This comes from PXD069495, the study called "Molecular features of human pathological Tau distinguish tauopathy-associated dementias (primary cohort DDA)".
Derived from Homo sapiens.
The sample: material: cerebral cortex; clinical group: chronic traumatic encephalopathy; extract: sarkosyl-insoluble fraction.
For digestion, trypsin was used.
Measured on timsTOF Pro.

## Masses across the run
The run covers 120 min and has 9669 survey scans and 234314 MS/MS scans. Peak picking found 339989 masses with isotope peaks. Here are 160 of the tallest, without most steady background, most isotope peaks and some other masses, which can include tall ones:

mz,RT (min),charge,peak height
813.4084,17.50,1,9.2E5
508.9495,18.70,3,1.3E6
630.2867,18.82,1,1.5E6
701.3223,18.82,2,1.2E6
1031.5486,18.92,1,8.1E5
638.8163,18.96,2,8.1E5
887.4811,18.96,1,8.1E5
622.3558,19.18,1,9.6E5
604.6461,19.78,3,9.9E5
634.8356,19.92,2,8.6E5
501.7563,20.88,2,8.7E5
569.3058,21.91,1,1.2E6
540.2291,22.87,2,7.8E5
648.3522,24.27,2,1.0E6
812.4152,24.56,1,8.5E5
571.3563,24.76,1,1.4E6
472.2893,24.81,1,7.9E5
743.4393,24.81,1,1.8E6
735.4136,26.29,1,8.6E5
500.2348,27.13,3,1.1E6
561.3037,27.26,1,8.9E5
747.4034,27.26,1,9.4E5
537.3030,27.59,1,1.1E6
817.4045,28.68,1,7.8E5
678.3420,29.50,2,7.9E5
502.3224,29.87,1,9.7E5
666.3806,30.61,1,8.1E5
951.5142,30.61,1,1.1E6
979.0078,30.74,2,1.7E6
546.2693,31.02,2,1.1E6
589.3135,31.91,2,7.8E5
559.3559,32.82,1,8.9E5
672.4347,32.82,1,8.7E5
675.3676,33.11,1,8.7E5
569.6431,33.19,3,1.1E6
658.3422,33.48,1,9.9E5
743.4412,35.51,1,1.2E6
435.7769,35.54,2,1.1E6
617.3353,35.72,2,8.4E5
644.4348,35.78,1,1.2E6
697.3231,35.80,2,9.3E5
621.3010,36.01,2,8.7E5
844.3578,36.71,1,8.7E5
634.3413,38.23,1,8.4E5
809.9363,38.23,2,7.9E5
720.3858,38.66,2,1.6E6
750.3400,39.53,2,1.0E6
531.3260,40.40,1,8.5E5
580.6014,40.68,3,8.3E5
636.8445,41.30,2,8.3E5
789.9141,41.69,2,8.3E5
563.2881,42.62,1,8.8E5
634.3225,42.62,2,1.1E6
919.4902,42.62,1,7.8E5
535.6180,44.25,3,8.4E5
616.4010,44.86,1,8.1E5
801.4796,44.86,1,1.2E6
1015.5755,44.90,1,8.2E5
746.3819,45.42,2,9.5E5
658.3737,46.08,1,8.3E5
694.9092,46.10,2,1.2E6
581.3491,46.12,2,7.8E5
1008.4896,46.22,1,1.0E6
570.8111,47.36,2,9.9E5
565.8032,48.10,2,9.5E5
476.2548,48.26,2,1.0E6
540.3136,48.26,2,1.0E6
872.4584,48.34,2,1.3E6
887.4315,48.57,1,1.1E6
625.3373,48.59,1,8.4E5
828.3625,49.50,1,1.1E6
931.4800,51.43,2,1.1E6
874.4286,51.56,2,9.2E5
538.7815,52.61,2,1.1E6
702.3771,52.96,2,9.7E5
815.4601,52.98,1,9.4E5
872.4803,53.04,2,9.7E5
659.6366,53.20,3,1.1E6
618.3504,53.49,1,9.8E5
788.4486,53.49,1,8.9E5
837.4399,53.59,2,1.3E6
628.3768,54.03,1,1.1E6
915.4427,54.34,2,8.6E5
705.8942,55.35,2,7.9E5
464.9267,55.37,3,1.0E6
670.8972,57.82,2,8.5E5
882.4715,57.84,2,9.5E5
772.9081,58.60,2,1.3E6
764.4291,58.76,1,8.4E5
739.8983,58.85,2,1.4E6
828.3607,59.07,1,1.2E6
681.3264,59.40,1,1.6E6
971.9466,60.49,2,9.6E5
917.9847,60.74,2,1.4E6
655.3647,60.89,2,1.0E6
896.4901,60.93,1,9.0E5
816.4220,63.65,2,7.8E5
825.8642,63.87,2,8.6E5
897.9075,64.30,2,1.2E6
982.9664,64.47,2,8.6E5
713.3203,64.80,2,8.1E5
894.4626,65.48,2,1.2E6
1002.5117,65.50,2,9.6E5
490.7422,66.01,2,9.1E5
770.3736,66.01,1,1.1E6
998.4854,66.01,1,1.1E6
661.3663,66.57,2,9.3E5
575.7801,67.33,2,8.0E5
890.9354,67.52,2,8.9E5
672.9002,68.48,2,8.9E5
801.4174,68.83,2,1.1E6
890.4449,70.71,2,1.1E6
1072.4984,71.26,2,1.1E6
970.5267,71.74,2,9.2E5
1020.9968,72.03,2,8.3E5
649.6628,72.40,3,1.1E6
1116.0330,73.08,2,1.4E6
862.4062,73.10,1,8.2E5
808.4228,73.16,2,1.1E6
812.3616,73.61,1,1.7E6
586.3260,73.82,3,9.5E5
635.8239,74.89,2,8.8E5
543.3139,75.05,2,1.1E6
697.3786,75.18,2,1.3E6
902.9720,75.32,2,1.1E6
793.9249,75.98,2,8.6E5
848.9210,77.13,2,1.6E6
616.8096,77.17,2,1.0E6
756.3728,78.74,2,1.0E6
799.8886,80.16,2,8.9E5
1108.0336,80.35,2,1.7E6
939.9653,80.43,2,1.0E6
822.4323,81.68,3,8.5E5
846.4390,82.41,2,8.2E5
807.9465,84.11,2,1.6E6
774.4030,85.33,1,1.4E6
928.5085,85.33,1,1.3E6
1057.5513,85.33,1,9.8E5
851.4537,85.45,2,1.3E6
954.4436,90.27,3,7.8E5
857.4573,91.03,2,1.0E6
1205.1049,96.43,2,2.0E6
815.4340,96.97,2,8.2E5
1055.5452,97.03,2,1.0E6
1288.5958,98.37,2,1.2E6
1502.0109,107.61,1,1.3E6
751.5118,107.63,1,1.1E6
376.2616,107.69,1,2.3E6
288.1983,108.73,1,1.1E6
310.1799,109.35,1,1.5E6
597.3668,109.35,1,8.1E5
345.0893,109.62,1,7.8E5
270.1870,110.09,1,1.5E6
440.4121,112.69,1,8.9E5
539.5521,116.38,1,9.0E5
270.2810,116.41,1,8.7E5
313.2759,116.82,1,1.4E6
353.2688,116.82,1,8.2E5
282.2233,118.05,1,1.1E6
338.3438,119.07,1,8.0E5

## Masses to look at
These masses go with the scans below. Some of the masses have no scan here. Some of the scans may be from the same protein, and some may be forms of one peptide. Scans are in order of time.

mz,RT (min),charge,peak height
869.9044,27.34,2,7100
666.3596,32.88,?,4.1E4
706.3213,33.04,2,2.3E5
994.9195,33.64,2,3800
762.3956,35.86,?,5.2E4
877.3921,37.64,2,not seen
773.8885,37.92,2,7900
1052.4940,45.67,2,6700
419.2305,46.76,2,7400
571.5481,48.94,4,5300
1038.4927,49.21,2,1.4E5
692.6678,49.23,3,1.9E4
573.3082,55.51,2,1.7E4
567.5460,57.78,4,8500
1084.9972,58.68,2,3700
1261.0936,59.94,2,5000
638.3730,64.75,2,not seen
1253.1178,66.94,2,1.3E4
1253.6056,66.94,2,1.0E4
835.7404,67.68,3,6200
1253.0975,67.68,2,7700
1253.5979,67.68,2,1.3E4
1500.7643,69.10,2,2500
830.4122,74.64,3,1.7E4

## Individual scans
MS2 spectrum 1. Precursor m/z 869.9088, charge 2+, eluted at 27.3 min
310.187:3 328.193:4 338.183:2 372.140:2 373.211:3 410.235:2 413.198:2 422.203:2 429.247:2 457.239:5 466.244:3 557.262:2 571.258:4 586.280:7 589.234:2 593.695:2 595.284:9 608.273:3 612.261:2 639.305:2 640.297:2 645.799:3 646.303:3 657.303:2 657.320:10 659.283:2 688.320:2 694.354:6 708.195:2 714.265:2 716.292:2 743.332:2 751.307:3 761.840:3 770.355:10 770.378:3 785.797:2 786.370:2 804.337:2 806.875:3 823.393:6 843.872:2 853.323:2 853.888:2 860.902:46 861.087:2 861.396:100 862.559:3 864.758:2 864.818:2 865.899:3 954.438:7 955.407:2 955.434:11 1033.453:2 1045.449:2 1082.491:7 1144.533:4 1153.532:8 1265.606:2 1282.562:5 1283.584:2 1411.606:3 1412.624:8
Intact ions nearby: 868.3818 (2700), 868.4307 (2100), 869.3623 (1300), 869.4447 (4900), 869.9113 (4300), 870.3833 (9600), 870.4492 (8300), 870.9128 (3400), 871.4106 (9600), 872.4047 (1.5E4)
Match: QAKEEAQMEVEQYR
P(correct): 99%
Protein: V-type proton ATPase subunit G 2 (ATP6V1G2, O95670)
Matched peaks:
310.187	b3-H2O
328.193	b3
338.183	y2
429.247	a4
457.239	b4
466.244	y3
586.280	b5
595.284	y4
639.305	b6-H2O
640.297	b6-NH3
657.320	b6
694.354	y5
761.840	y12-NH3 2+
770.355	y12 2+
823.393	y6
860.902	p-H2O 2+
861.396	p-NH3 2+
954.438	y7
1045.449	b9
1082.491	y8
1144.533	b10
1153.532	y9
1282.562	y10
1411.606	y11

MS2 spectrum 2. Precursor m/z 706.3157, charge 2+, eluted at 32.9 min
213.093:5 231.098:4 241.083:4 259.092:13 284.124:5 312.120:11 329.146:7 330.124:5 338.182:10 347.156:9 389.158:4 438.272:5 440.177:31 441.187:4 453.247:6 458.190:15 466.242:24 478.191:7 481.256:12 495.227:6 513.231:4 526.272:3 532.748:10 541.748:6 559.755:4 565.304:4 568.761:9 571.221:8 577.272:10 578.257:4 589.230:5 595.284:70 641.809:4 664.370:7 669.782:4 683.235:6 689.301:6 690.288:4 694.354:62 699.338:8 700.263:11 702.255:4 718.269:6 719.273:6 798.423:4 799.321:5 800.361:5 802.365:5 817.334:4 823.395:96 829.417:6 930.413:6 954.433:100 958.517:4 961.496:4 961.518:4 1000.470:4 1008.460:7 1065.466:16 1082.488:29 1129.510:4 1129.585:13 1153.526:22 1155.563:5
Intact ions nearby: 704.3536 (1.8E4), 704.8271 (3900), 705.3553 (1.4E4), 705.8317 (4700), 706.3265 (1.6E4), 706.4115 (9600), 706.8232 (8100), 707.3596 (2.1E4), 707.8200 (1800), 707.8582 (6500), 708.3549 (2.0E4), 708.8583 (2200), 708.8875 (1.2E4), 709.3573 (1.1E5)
Compared with scan 1, the neutral mass is about 327.19 Da lighter. Shared peaks include that scan's y2, y3, y4, y5, y6, y7, y8 and y9. Moved by the same mass: that scan's b5 to 259.092 (b2 here), b6 to 330.124 (b3 here), b9 to 718.269 (b6 here), b10 to 817.334 (b7 here).
Match: EEAQMEVEQYR
P(correct): 99%
Protein: V-type proton ATPase subunit G 2 (ATP6V1G2, O95670)
Matched peaks:
231.098	a2
241.083	b2-H2O
259.092	b2
312.120	b3-H2O
329.146	internal EAQ
330.124	b3
338.182	y2
440.177	b4-H2O
458.190	b4
466.242	y3
532.748	y8-H2O 2+
541.748	y8 2+
568.761	y9-NH3 2+
571.221	b5-H2O
577.272	y9 2+
578.257	y4-NH3
589.230	b5
595.284	y4
694.354	y5
700.263	b6-H2O
718.269	b6
799.321	b7-H2O
817.334	b7
823.395	y6
954.433	y7
1065.466	y8-NH3
1082.488	y8
1153.526	y9

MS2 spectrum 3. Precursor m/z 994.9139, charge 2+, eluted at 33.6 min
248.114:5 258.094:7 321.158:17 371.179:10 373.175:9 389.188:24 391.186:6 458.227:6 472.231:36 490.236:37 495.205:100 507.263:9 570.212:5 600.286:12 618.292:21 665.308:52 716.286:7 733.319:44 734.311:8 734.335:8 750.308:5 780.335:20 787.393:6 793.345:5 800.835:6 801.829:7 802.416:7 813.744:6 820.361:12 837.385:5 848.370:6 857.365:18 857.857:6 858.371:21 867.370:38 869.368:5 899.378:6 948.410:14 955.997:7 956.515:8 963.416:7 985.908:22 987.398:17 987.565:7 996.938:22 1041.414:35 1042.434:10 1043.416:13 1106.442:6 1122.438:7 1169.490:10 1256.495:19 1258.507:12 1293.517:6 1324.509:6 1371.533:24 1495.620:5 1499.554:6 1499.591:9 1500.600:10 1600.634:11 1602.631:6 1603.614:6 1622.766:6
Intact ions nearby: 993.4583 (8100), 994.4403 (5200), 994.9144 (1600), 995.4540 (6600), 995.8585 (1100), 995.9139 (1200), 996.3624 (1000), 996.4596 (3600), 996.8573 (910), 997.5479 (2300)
Match: C(pam)TLTQDSQC(pam)SDGLC(pam)C(pam)K
P(correct): 99%
Protein: Disintegrin and metalloproteinase domain-containing protein 22 (ADAM22, Q9P0K1)
Matched peaks:
258.094	b2-H2O
321.158	y2
371.179	b3-H2O
373.175	internal SDGL
389.188	b3
458.227	internal LTQD
472.231	b4-H2O
490.236	b4
495.205	y3
600.286	b5-H2O
618.292	b5
665.308	y5
716.286	b6-NH3
733.319	b6
750.308	y12 2+
780.335	y6
800.835	y13 2+
820.361	b7
848.370	y14-H2O 2+
857.365	y14 2+
867.370	y7
899.378	y15-NH3 2+
948.410	b8
985.908	p-H2O 2+
1041.414	y8
1122.438	b9
1169.490	y9
1256.495	y10
1324.509	b11
1371.533	y11
1499.591	y12
1500.600	y12 isotope
1600.634	y13

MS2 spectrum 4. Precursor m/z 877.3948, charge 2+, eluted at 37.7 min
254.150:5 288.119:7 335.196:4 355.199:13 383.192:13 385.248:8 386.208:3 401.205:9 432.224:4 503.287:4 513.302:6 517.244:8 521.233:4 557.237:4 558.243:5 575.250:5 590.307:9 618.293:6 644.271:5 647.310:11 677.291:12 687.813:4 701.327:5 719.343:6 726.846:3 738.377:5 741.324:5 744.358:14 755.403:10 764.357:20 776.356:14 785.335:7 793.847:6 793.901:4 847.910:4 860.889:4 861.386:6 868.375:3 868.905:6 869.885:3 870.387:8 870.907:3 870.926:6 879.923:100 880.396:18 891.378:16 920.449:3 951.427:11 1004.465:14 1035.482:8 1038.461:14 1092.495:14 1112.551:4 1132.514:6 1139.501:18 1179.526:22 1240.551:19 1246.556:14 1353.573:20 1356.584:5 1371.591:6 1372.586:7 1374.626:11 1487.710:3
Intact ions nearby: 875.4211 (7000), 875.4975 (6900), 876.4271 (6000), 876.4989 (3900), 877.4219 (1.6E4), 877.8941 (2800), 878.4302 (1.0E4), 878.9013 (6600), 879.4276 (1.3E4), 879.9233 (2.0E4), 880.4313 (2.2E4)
Match: EGTIC(pam)SGN(deam)GVC(pam)SNELK
P(correct): 98%
Protein: Disintegrin and metalloproteinase domain-containing protein 22 (ADAM22, Q9P0K1)
Matched peaks:
288.119	b3
383.192	b4-H2O
401.205	b4
503.287	y4
557.237	b5-H2O
575.250	b5
590.307	y5
644.271	b6-H2O
677.291	y12 2+
764.357	y6
868.375	p-H2O 2+
920.449	y8
1035.482	y9
1092.495	y10
1179.526	y11
1353.573	y12

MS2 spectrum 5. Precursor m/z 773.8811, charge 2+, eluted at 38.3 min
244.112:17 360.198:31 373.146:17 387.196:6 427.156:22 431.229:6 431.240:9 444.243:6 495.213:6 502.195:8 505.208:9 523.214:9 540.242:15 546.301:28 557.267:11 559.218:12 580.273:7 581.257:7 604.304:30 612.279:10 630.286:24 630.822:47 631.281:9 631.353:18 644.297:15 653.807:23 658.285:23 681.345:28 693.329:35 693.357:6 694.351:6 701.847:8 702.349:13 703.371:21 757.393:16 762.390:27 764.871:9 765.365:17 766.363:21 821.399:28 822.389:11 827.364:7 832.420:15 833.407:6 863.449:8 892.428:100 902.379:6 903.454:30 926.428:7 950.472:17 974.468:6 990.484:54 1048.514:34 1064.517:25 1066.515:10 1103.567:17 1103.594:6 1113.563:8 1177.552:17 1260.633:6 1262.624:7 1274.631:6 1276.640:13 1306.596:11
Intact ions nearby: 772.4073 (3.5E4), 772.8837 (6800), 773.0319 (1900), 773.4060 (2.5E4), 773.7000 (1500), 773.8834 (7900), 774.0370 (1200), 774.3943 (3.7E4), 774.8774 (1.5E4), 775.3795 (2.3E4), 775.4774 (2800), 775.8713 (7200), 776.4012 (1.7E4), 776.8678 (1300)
Match: GSQGNLSAEVEQATR
P(correct): 99%
Protein: V-type proton ATPase subunit G 2 (ATP6V1G2, O95670)
Matched peaks:
427.156	b5-NH3
540.242	b6-NH3
557.267	b6
604.304	y5
644.297	b7
693.329	y13-NH3 2+
701.847	y13 2+
702.349	y13 2+ isotope
703.371	y6
764.871	p-H2O 2+
765.365	p-NH3 2+
832.420	y7
903.454	y8
926.428	b10-NH3
990.484	y9
1103.567	y10
1274.631	y12

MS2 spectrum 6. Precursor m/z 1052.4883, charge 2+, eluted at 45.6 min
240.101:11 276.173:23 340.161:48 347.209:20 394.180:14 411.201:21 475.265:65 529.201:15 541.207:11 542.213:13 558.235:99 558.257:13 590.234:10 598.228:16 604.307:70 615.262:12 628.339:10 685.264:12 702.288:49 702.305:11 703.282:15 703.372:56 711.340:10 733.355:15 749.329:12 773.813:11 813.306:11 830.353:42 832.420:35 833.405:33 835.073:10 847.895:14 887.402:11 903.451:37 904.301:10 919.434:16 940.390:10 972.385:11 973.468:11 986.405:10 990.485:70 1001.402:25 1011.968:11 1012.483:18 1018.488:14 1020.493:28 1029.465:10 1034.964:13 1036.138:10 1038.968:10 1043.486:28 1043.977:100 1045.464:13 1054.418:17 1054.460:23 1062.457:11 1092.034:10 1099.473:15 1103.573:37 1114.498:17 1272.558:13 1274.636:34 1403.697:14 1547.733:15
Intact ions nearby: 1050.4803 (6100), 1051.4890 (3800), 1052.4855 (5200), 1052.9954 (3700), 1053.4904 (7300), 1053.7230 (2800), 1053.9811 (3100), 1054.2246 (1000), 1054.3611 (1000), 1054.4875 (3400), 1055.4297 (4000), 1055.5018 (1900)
Against scan 5, the neutral mass is about 557.21 Da heavier. Shared peaks include scan 5's y5, y6, y7, y8, y9, y10 and y12. Shifted by that mass: that scan's b6 to 1114.498 (b11 here).
Match: (fo)-QQAAMGSQGNLSAEVEQATR
P(correct): 85%
Protein: V-type proton ATPase subunit G 2 (ATP6V1G2, O95670)
Matched peaks:
347.209	y3
475.265	y4
541.207	b5-NH3
558.235	b5
598.228	b6-NH3
604.307	y5
615.262	b6
685.264	b7-NH3
702.288	b7
703.372	y6
813.306	b8-NH3
830.353	b8
832.420	y7
903.451	y8
973.468	y9-NH3
990.485	y9
1001.402	b10
1043.486	p-H2O 2+
1043.977	p-NH3 2+
1103.573	y10
1114.498	b11
1272.558	b13
1274.636	y12

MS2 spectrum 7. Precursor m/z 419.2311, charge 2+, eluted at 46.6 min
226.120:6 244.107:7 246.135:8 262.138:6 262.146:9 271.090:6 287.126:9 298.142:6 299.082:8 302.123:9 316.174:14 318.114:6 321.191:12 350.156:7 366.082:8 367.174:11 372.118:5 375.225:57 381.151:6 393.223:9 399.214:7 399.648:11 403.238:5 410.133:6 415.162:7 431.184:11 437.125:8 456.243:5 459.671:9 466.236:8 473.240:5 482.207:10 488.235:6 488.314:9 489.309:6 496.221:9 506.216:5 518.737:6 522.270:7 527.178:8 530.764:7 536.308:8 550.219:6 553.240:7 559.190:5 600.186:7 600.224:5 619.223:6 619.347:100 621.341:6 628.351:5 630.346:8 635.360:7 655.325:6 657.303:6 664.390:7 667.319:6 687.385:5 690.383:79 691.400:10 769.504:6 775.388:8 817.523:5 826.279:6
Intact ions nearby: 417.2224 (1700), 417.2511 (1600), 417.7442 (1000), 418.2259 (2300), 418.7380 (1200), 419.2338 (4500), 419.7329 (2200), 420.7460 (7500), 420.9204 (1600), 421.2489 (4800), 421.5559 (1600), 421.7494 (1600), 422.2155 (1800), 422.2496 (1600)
Match: FAMIIDK
P(correct): 95%
Protein: Poly(rC)-binding protein 1 (PCBP1, Q15365) (or a close relative)
Matched peaks:
262.138	y2
350.156	b3
375.225	y3
473.240	internal MIID
488.314	y4
619.347	y5
690.383	y6

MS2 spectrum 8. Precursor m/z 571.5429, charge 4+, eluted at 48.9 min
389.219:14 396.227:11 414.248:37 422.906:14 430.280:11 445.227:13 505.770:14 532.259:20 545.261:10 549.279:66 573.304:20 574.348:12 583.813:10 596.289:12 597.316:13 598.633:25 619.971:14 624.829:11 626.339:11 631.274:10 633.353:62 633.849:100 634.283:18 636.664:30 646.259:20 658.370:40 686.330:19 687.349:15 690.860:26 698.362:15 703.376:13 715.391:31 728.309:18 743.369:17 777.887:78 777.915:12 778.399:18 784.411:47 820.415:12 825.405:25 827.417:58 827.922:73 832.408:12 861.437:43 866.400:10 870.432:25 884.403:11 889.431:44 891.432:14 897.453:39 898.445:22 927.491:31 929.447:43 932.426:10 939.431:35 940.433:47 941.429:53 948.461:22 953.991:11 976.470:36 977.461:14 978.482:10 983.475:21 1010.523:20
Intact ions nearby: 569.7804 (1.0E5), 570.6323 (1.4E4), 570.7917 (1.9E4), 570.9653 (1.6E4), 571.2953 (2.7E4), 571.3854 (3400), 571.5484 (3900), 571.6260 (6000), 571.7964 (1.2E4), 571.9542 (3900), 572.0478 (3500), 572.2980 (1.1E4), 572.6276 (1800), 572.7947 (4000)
Match: AQLLGM(ox)VC(pam)DVRPQVHPNYR
P(correct): 99%
Protein: V-type proton ATPase subunit G 2 (ATP6V1G2, O95670)
Matched peaks:
505.770	y8 2+
532.259	y4-NH3
549.279	y4
583.813	y9 2+
619.971	y15 3+
624.829	y10-NH3 2+
633.353	y10 2+
686.330	y5
690.860	y11 2+
777.887	y12 2+
827.417	y13 2+
827.922	y13 2+ isotope
897.453	y15-CH4SO 2+
929.447	y15 2+
977.461	y16-NH3 2+
1010.523	y8

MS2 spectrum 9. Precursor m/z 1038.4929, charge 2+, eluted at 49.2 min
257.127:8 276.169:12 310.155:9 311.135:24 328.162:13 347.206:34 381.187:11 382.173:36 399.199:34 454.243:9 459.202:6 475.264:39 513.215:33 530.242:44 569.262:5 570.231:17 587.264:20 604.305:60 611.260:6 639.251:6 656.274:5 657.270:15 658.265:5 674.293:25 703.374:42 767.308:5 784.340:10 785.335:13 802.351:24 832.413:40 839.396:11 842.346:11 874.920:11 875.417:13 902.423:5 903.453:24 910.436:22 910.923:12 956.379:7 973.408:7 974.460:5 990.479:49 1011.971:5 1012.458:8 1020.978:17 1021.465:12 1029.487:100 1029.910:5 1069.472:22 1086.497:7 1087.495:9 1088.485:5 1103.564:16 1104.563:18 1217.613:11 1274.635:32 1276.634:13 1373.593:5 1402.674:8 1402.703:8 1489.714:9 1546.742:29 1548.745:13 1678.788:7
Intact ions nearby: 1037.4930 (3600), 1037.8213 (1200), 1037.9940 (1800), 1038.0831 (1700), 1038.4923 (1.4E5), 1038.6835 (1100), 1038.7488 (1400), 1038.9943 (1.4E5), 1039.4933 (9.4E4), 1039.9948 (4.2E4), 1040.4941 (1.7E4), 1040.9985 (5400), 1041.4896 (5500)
Relative to scan 6, this peptide measures about 27.99 Da lighter. Shared peaks include scan 6's y4, y5, y6, y7, y8, y9, y10 and y12. Moved by the same mass: scan 6's b5 to 530.242, b6 to 587.264, b7 to 674.293, b8 to 802.351, b10 to 973.408.
Match: QQAAMGSQGNLSAEVEQATR
P(correct): 99%
Protein: V-type proton ATPase subunit G 2 (ATP6V1G2, O95670)
Matched peaks:
257.127	b2
276.169	y2
310.155	b3-H2O
311.135	b3-NH3
328.162	b3
347.206	y3
381.187	b4-H2O
382.173	b4-NH3
399.199	b4
475.264	y4
513.215	b5-NH3
530.242	b5
570.231	b6-NH3
587.264	b6
604.305	y5
656.274	b7-H2O
657.270	b7-NH3
674.293	b7
703.374	y6
784.340	b8-H2O
785.335	b8-NH3
802.351	b8
832.413	y7
839.396	y16 2+
842.346	b9-NH3
874.920	y17 2+
875.417	y17 2+ isotope
903.453	y8
910.436	y18 2+
956.379	b10-NH3
973.408	b10
974.460	y19 2+
990.479	y9
1029.487	p-H2O 2+
1069.472	b11-NH3
1086.497	b11
1087.495	b11 isotope
1103.564	y10
1104.563	y10 isotope
1217.613	y11
1274.635	y12
1373.593	b14
1402.703	y13
1489.714	y14
1546.742	y15

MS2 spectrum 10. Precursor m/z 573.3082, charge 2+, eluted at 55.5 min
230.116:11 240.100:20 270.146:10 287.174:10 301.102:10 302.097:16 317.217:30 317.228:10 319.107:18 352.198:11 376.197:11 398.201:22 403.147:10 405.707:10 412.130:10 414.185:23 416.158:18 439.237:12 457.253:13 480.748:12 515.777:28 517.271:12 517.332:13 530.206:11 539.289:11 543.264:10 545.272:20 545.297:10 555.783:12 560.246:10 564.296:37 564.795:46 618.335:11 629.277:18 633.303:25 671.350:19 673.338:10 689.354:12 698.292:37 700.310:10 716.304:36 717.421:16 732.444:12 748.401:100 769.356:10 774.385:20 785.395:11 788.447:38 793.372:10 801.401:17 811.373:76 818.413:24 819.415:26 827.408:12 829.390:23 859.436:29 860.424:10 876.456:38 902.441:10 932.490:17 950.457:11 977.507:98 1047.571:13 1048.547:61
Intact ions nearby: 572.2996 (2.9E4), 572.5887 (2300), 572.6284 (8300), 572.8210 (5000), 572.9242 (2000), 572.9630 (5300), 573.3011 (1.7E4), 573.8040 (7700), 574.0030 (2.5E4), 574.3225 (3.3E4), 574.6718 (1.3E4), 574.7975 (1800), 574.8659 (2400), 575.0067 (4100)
Match: PATQC(pam)GSLIGK
P(correct): 99%
Protein: Poly(rC)-binding protein 1 (PCBP1, Q15365)
Matched peaks:
270.146	b3
317.217	y3
319.107	internal C(pam)GS
398.201	b4
480.748	y9-NH3 2+
515.777	y10-H2O 2+
517.332	y5
564.296	p-H2O 2+
564.795	p-NH3 2+
629.277	b6
698.292	b7-H2O
716.304	b7
748.401	y7
811.373	b8-H2O
829.390	b8
859.436	y8-NH3
876.456	y8
977.507	y9
1048.547	y10

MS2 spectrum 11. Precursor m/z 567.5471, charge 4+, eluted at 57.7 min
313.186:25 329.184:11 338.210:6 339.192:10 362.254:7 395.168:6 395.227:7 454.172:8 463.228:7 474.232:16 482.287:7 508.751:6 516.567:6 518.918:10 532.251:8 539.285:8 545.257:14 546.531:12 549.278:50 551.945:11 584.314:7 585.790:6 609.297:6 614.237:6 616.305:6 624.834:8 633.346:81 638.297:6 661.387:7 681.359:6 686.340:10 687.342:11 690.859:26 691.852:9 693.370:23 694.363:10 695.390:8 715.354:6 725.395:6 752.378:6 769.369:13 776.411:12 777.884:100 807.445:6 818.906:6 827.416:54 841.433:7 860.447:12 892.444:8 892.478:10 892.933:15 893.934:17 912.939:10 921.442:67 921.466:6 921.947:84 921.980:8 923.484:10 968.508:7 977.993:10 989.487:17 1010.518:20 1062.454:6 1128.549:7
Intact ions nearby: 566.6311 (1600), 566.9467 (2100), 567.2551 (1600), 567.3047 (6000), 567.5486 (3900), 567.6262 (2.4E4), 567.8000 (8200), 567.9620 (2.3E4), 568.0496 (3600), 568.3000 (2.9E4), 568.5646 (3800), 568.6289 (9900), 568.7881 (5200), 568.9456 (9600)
Relative to scan 8, this peptide measures about 15.98 Da lighter. Recurring here: that scan's y4, y5, y8, y10 2+, y11 2+, y12 2+ and y13 2+. Shifted by that mass, divided by the ion's charge: scan 8's y15 2+ to 921.442.
Match: AQLLGMVC(pam)DVRPQVHPNYR
P(correct): 99%
Protein: V-type proton ATPase subunit G 2 (ATP6V1G2, O95670)
Matched peaks:
313.186	b3
518.918	y12 3+
532.251	y4-NH3
549.278	y4
551.945	y13 3+
624.834	y10-NH3 2+
633.346	y10 2+
686.340	y5
690.859	y11 2+
695.390	b7-H2O
769.369	y12-NH3 2+
777.884	y12 2+
818.906	y13-NH3 2+
827.416	y13 2+
892.933	y14 2+
912.939	y15-NH3 2+
921.442	y15 2+
921.947	y15 2+ isotope
977.993	y16 2+
1010.518	y8

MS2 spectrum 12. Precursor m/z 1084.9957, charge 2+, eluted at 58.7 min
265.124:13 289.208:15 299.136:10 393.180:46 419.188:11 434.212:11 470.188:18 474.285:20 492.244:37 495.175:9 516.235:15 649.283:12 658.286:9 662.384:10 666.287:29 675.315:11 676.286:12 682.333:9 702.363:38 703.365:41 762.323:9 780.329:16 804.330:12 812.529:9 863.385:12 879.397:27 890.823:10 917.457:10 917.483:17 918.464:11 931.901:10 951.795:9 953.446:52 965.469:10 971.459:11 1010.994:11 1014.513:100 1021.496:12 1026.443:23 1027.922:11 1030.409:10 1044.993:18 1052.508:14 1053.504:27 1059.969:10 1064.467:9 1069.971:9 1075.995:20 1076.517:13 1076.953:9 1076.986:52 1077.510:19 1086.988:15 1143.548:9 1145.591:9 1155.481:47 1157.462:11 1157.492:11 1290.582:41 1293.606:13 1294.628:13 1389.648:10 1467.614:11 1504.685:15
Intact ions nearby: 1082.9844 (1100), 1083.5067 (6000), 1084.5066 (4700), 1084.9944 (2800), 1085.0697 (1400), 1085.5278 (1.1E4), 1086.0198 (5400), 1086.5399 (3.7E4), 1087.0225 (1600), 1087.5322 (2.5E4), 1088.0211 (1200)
Match: TYQVC(pam)NVM(ox)EPSQNNWLR
P(correct): 99%
Protein: Ephrin type-A receptor 4 (EPHA4, P54764)
Matched peaks:
474.285	y3
492.244	b4
666.287	b5
702.363	y5
762.323	b6-H2O
780.329	b6
879.397	b7
917.457	y7
918.464	y7 isotope
1014.513	y8
1026.443	b8
1075.995	p-H2O 2+
1143.548	y9
1155.481	b9
1290.582	y10
1389.648	y11
1467.614	b12

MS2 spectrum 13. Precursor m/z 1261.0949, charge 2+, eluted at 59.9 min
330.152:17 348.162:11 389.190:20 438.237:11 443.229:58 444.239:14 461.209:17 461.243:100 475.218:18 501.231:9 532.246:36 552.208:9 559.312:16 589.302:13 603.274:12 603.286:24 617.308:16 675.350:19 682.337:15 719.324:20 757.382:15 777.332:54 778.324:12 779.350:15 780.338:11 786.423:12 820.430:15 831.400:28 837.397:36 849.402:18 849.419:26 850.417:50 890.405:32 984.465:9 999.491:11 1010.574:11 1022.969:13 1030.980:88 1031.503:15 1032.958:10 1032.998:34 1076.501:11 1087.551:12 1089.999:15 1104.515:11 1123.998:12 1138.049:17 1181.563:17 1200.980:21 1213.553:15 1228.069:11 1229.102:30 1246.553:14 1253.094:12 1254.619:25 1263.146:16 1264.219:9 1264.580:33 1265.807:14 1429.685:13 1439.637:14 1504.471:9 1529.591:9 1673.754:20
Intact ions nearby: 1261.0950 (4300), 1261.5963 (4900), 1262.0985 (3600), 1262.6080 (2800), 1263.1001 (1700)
Match: VM(ox)TIPYQPM(ox)PASSPVIC(pam)AGGQDR
P(correct): 90%
Protein: Poly(rC)-binding protein 1 (PCBP1, Q15365)
Matched peaks:
330.152	b3-H2O
348.162	b3
443.229	b4-H2O
461.243	b4
532.246	y5
603.286	y6
777.332	y7
831.400	b7-H2O
849.419	b7
1030.980	y19 2+
1138.049	y21 2+
1229.102	p-CH4SO 2+

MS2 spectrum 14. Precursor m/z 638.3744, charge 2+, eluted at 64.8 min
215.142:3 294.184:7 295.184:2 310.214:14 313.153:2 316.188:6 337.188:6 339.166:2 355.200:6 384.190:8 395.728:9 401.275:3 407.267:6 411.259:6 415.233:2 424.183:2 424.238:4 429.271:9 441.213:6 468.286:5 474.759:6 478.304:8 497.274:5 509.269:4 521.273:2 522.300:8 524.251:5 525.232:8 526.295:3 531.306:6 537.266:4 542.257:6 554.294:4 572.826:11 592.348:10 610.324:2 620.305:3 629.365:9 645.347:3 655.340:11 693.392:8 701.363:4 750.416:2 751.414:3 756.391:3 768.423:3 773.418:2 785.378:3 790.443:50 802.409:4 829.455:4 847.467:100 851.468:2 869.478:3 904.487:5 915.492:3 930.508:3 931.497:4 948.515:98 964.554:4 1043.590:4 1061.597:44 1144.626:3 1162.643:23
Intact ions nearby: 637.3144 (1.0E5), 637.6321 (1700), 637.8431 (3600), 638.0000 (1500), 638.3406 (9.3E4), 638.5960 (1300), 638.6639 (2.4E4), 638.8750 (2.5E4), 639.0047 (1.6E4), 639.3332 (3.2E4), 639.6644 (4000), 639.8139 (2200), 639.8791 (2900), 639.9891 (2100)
Match: ITLTGPTNAIFK
P(correct): 99%
Protein: Poly(rC)-binding protein 1 (PCBP1, Q15365)
Matched peaks:
215.142	b2
294.184	y2
310.214	b3-H2O
313.153	internal PTN
316.188	internal TLT
384.190	internal PTNA
395.728	y7 2+
401.275	a4
407.267	y3
411.259	b4-H2O
415.233	y8-H2O 2+
424.238	y8 2+
429.271	b4
468.286	b5-H2O
474.759	y9 2+
478.304	y4
497.274	internal PTNAI
522.300	y10-H2O 2+
531.306	y10 2+
572.826	y11-H2O 2+
592.348	y5
629.365	p-H2O 2+
693.392	y6
773.418	y7-NH3
790.443	y7
829.455	y8-H2O
847.467	y8
851.468	b9-H2O
869.478	b9
930.508	y9-H2O
931.497	y9-NH3
948.515	y9
964.554	b10-H2O
1043.590	y10-H2O
1061.597	y10
1144.626	y11-H2O
1162.643	y11

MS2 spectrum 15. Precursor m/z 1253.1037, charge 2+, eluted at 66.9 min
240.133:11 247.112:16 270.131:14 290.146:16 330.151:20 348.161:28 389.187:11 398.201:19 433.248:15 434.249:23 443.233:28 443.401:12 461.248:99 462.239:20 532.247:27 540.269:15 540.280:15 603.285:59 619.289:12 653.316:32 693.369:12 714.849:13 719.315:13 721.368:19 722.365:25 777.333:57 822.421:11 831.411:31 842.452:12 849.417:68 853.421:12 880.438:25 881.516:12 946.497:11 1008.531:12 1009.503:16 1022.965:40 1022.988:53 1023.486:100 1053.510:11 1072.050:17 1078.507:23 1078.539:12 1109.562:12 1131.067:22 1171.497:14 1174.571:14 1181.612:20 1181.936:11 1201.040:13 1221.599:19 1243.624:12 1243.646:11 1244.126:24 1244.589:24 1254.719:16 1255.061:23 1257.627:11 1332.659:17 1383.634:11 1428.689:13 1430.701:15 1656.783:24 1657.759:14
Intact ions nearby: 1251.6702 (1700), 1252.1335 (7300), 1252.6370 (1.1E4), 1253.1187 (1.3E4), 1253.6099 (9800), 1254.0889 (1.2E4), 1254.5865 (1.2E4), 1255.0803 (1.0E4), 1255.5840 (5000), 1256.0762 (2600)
Relative to scan 13, this peptide measures about 15.98 Da lighter. The peaks in common include that scan's b3, b4, b7, y5, y6 and y7. Shifted by that mass, divided by the ion's charge: scan 13's y19 2+ to 1022.988.
Match: VM(ox)TIPYQPMPASSPVIC(pam)AGGQDR
P(correct): 99%
Protein: Poly(rC)-binding protein 1 (PCBP1, Q15365)
Matched peaks:
247.112	b2
290.146	y2
330.151	b3-H2O
348.161	b3
433.248	a4
443.233	b4-H2O
461.248	b4
532.247	y5
540.280	b5-H2O
603.285	y6
693.369	a6
714.849	y14 2+
721.368	b6
777.333	y7
831.411	b7-H2O
849.417	b7
1022.988	y19 2+
1023.486	y19 2+ isotope
1174.571	b10
1181.612	b11-CH4SO
1244.589	p-NH3 2+
1332.659	b12
1428.689	y14
1656.783	y16

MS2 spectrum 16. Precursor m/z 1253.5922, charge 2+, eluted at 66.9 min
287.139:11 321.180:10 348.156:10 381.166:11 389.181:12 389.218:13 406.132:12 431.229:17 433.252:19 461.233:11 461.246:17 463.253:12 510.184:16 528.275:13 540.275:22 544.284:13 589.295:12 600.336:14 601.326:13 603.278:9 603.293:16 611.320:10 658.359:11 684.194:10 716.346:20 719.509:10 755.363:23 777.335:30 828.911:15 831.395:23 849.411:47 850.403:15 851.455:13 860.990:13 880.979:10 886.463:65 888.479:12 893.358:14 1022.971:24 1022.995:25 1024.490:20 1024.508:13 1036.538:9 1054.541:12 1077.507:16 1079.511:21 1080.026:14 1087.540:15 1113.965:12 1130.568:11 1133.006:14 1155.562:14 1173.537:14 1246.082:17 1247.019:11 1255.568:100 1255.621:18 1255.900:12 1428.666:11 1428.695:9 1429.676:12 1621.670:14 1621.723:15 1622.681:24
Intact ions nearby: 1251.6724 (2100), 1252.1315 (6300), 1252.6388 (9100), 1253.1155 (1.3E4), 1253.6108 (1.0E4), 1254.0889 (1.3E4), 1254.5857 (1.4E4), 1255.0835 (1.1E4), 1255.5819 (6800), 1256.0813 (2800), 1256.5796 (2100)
Match: unidentified

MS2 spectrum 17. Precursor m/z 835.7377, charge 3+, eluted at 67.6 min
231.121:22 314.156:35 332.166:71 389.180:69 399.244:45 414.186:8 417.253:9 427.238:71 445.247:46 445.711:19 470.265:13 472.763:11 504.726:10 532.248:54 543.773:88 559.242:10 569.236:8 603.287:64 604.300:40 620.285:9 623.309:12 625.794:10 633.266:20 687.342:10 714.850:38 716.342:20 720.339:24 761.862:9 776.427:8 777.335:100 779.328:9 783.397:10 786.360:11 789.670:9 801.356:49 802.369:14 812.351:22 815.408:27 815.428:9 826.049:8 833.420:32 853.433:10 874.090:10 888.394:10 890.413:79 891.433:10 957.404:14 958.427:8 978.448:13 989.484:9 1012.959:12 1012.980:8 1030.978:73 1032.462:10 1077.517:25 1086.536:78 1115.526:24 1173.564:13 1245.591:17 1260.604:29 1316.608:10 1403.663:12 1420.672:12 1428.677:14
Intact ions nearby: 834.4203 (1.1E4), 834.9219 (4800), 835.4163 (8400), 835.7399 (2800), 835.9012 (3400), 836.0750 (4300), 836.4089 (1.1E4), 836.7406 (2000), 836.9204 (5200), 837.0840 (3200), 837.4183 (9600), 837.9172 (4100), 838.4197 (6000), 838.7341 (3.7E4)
The same neutral mass as scan 15, in a different charge state. A modification may sit on another residue here, which would move the fragments between the two sites. Recurring here: scan 15's y5, y6, y7, y14 and y14 2+.
Match: VMTIPYQPM(ox)PASSPVIC(pam)AGGQDR
P(correct): 99%
Protein: Poly(rC)-binding protein 1 (PCBP1, Q15365)
Matched peaks:
314.156	b3-H2O
332.166	b3
389.180	internal PYQ
417.253	a4
427.238	b4-H2O
445.247	b4
445.711	y8 2+
532.248	y5
543.773	y10 2+
603.287	y6
633.266	internal PYQPM(ox)
687.342	b6-H2O
714.850	y14 2+
777.335	y7
815.408	b7-H2O
833.420	b7
890.413	y8
989.484	y9
1030.978	y19 2+
1077.517	b9
1086.536	y10
1173.564	y11
1245.591	b11
1260.604	y12
1428.677	y14

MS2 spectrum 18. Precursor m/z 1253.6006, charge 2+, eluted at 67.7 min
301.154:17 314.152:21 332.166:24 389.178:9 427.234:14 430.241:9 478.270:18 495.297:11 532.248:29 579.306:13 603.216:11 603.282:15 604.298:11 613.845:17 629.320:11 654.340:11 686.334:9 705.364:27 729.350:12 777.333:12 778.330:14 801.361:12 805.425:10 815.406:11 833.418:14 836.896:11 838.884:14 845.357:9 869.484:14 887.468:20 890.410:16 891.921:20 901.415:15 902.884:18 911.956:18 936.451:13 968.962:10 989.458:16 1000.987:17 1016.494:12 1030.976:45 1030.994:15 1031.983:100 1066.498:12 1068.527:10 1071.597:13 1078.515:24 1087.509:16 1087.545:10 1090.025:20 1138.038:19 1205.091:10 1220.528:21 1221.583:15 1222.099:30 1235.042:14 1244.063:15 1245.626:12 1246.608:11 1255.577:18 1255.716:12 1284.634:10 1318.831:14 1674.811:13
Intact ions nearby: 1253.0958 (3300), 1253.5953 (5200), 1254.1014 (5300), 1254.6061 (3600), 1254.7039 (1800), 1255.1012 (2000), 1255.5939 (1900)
Match: VMTIPYQPM(ox)PASSPVIC(pam)AGGQDR at M+1
P(correct): 90%
Protein: Poly(rC)-binding protein 1 (PCBP1, Q15365)
Matched peaks:
314.152	b3-H2O
332.166	b3
389.178	internal PYQ
427.234	b4-H2O
532.248	y5
603.282	y6
705.364	b6
777.333	y7
778.330	y7 isotope
805.425	a7
815.406	b7-H2O
833.418	b7
836.896	y16 2+
890.410	y8
891.921	y17-H2O 2+
1030.976	y19 2+
1068.527	y10-H2O
1078.515	y20-H2O 2+
1087.509	y20 2+
1138.038	y21 2+

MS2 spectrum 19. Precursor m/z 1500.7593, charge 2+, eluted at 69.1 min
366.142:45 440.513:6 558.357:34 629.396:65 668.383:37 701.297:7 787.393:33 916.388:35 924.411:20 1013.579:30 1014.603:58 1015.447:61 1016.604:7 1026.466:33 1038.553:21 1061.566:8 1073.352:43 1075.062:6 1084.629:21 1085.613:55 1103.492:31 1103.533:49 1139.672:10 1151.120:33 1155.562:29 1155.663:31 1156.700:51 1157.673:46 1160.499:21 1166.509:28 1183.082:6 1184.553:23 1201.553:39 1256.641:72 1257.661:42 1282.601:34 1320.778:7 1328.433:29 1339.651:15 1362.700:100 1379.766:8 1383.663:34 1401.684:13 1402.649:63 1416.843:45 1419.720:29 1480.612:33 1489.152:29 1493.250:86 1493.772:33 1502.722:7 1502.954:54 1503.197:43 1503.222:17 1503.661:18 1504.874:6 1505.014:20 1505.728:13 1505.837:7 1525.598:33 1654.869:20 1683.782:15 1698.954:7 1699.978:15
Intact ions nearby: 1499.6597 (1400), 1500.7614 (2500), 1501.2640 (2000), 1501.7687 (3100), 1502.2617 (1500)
Match: YNPNPDQSVSVTVTTNQAAPSSIALVQAK
P(correct): 90%
Protein: Ephrin type-A receptor 4 (EPHA4, P54764)
Matched peaks:
558.357	y5
629.396	y6
701.297	b6
916.388	b8
1013.579	y10
1015.447	b9
1084.629	y11
1155.663	y12
1201.553	b11
1379.766	y14-H2O
1383.663	b13-H2O
1401.684	b13
1502.722	b14
1698.954	y17

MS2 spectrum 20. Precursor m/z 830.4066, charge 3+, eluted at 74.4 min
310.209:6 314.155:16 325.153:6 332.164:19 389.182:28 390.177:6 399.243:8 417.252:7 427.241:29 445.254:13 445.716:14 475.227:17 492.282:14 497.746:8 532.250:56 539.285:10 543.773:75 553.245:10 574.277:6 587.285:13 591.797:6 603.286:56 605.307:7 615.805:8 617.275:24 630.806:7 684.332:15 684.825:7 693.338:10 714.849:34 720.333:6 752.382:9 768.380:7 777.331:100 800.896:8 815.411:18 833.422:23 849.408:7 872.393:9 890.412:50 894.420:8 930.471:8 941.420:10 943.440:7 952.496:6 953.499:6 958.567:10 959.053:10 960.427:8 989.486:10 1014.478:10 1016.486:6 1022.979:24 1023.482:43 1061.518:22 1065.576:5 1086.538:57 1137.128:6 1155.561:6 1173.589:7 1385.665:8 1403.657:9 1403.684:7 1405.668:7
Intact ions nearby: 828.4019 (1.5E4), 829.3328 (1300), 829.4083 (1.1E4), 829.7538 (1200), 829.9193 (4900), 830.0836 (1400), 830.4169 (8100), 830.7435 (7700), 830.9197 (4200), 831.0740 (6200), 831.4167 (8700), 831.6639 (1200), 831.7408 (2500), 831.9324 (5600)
Against scan 17, the neutral mass is about 15.99 Da lighter. Recurring here: that scan's y6, y7, y8, y8 2+, y9, y10, y10 2+ and y14 2+. Moved by the same mass, divided by the ion's charge: scan 17's b9 to 1061.518, y19 2+ to 1022.979.
Match: VMTIPYQPMPASSPVIC(pam)AGGQDR
P(correct): 99%
Protein: Poly(rC)-binding protein 1 (PCBP1, Q15365)
Matched peaks:
314.155	b3-H2O
332.164	b3
389.182	internal PYQ
417.252	a4
427.241	b4-H2O
445.254	b4
445.716	y8 2+
475.227	y4
532.250	y5
539.285	internal PASSPV
543.773	y10 2+
587.285	y11 2+
603.286	y6
617.275	internal PYQPM
630.806	y12 2+
714.849	y14 2+
777.331	y7
815.411	b7-H2O
833.422	b7
872.393	y8-H2O
890.412	y8
930.471	b8
989.486	y9
1014.478	y19-NH3 2+
1022.979	y19 2+
1023.482	y19 2+ isotope
1061.518	b9
1086.538	y10
1155.561	y11-H2O
1385.665	b13-H2O
1403.657	b13

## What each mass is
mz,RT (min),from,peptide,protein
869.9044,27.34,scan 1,QAKEEAQMEVEQYR,ATP6V1G2
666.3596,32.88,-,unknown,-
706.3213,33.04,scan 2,EEAQMEVEQYR,ATP6V1G2
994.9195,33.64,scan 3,C(pam)TLTQDSQC(pam)SDGLC(pam)C(pam)K,ADAM22
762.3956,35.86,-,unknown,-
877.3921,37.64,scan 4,EGTIC(pam)SGN(deam)GVC(pam)SNELK,ADAM22
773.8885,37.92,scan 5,GSQGNLSAEVEQATR,ATP6V1G2
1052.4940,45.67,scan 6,(fo)-QQAAMGSQGNLSAEVEQATR,ATP6V1G2
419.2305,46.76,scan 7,FAMIIDK,PCBP1 (or a close relative)
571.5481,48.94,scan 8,AQLLGM(ox)VC(pam)DVRPQVHPNYR,ATP6V1G2
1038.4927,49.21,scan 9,QQAAMGSQGNLSAEVEQATR,ATP6V1G2
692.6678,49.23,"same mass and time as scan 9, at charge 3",QQAAMGSQGNLSAEVEQATR,ATP6V1G2
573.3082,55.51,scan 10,PATQC(pam)GSLIGK,PCBP1
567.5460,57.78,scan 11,AQLLGMVC(pam)DVRPQVHPNYR,ATP6V1G2
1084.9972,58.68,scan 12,TYQVC(pam)NVM(ox)EPSQNNWLR,EPHA4
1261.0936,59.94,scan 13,VM(ox)TIPYQPM(ox)PASSPVIC(pam)AGGQDR,PCBP1
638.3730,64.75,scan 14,ITLTGPTNAIFK,PCBP1
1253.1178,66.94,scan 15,VM(ox)TIPYQPMPASSPVIC(pam)AGGQDR,PCBP1
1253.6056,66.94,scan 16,unknown,-
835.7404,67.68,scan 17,VMTIPYQPM(ox)PASSPVIC(pam)AGGQDR,PCBP1
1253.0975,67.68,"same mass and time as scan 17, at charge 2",VMTIPYQPM(ox)PASSPVIC(pam)AGGQDR,PCBP1
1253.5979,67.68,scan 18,VMTIPYQPM(ox)PASSPVIC(pam)AGGQDR at M+1,PCBP1
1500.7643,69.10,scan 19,YNPNPDQSVSVTVTTNQAAPSSIALVQAK,EPHA4
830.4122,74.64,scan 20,VMTIPYQPMPASSPVIC(pam)AGGQDR,PCBP1

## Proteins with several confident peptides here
- Scans 1, 2, 5, 6, 8, 9 and 11: 5 peptides of V-type proton ATPase subunit G 2 (ATP6V1G2, O95670). These scans cover residues 35-48, 59-78 and 97-115 of its 118 residues.
- Scans 3 and 4: 2 peptides of Disintegrin and metalloproteinase domain-containing protein 22 (ADAM22, Q9P0K1). These scans cover residues 477-492 and 684-699 of its 906 residues.
- Scans 7, 10, 13, 14, 15, 17, 18 and 20: 4 peptides of Poly(rC)-binding protein 1 (PCBP1, Q15365). These scans cover residues 59-70, 72-78, 105-115 and 178-200 of its 356 residues. 1 of the peptides could also come from a close relative.
- Scans 12 and 19: 2 peptides of Ephrin type-A receptor 4 (EPHA4, P54764). These scans cover residues 69-85 and 422-450 of its 986 residues.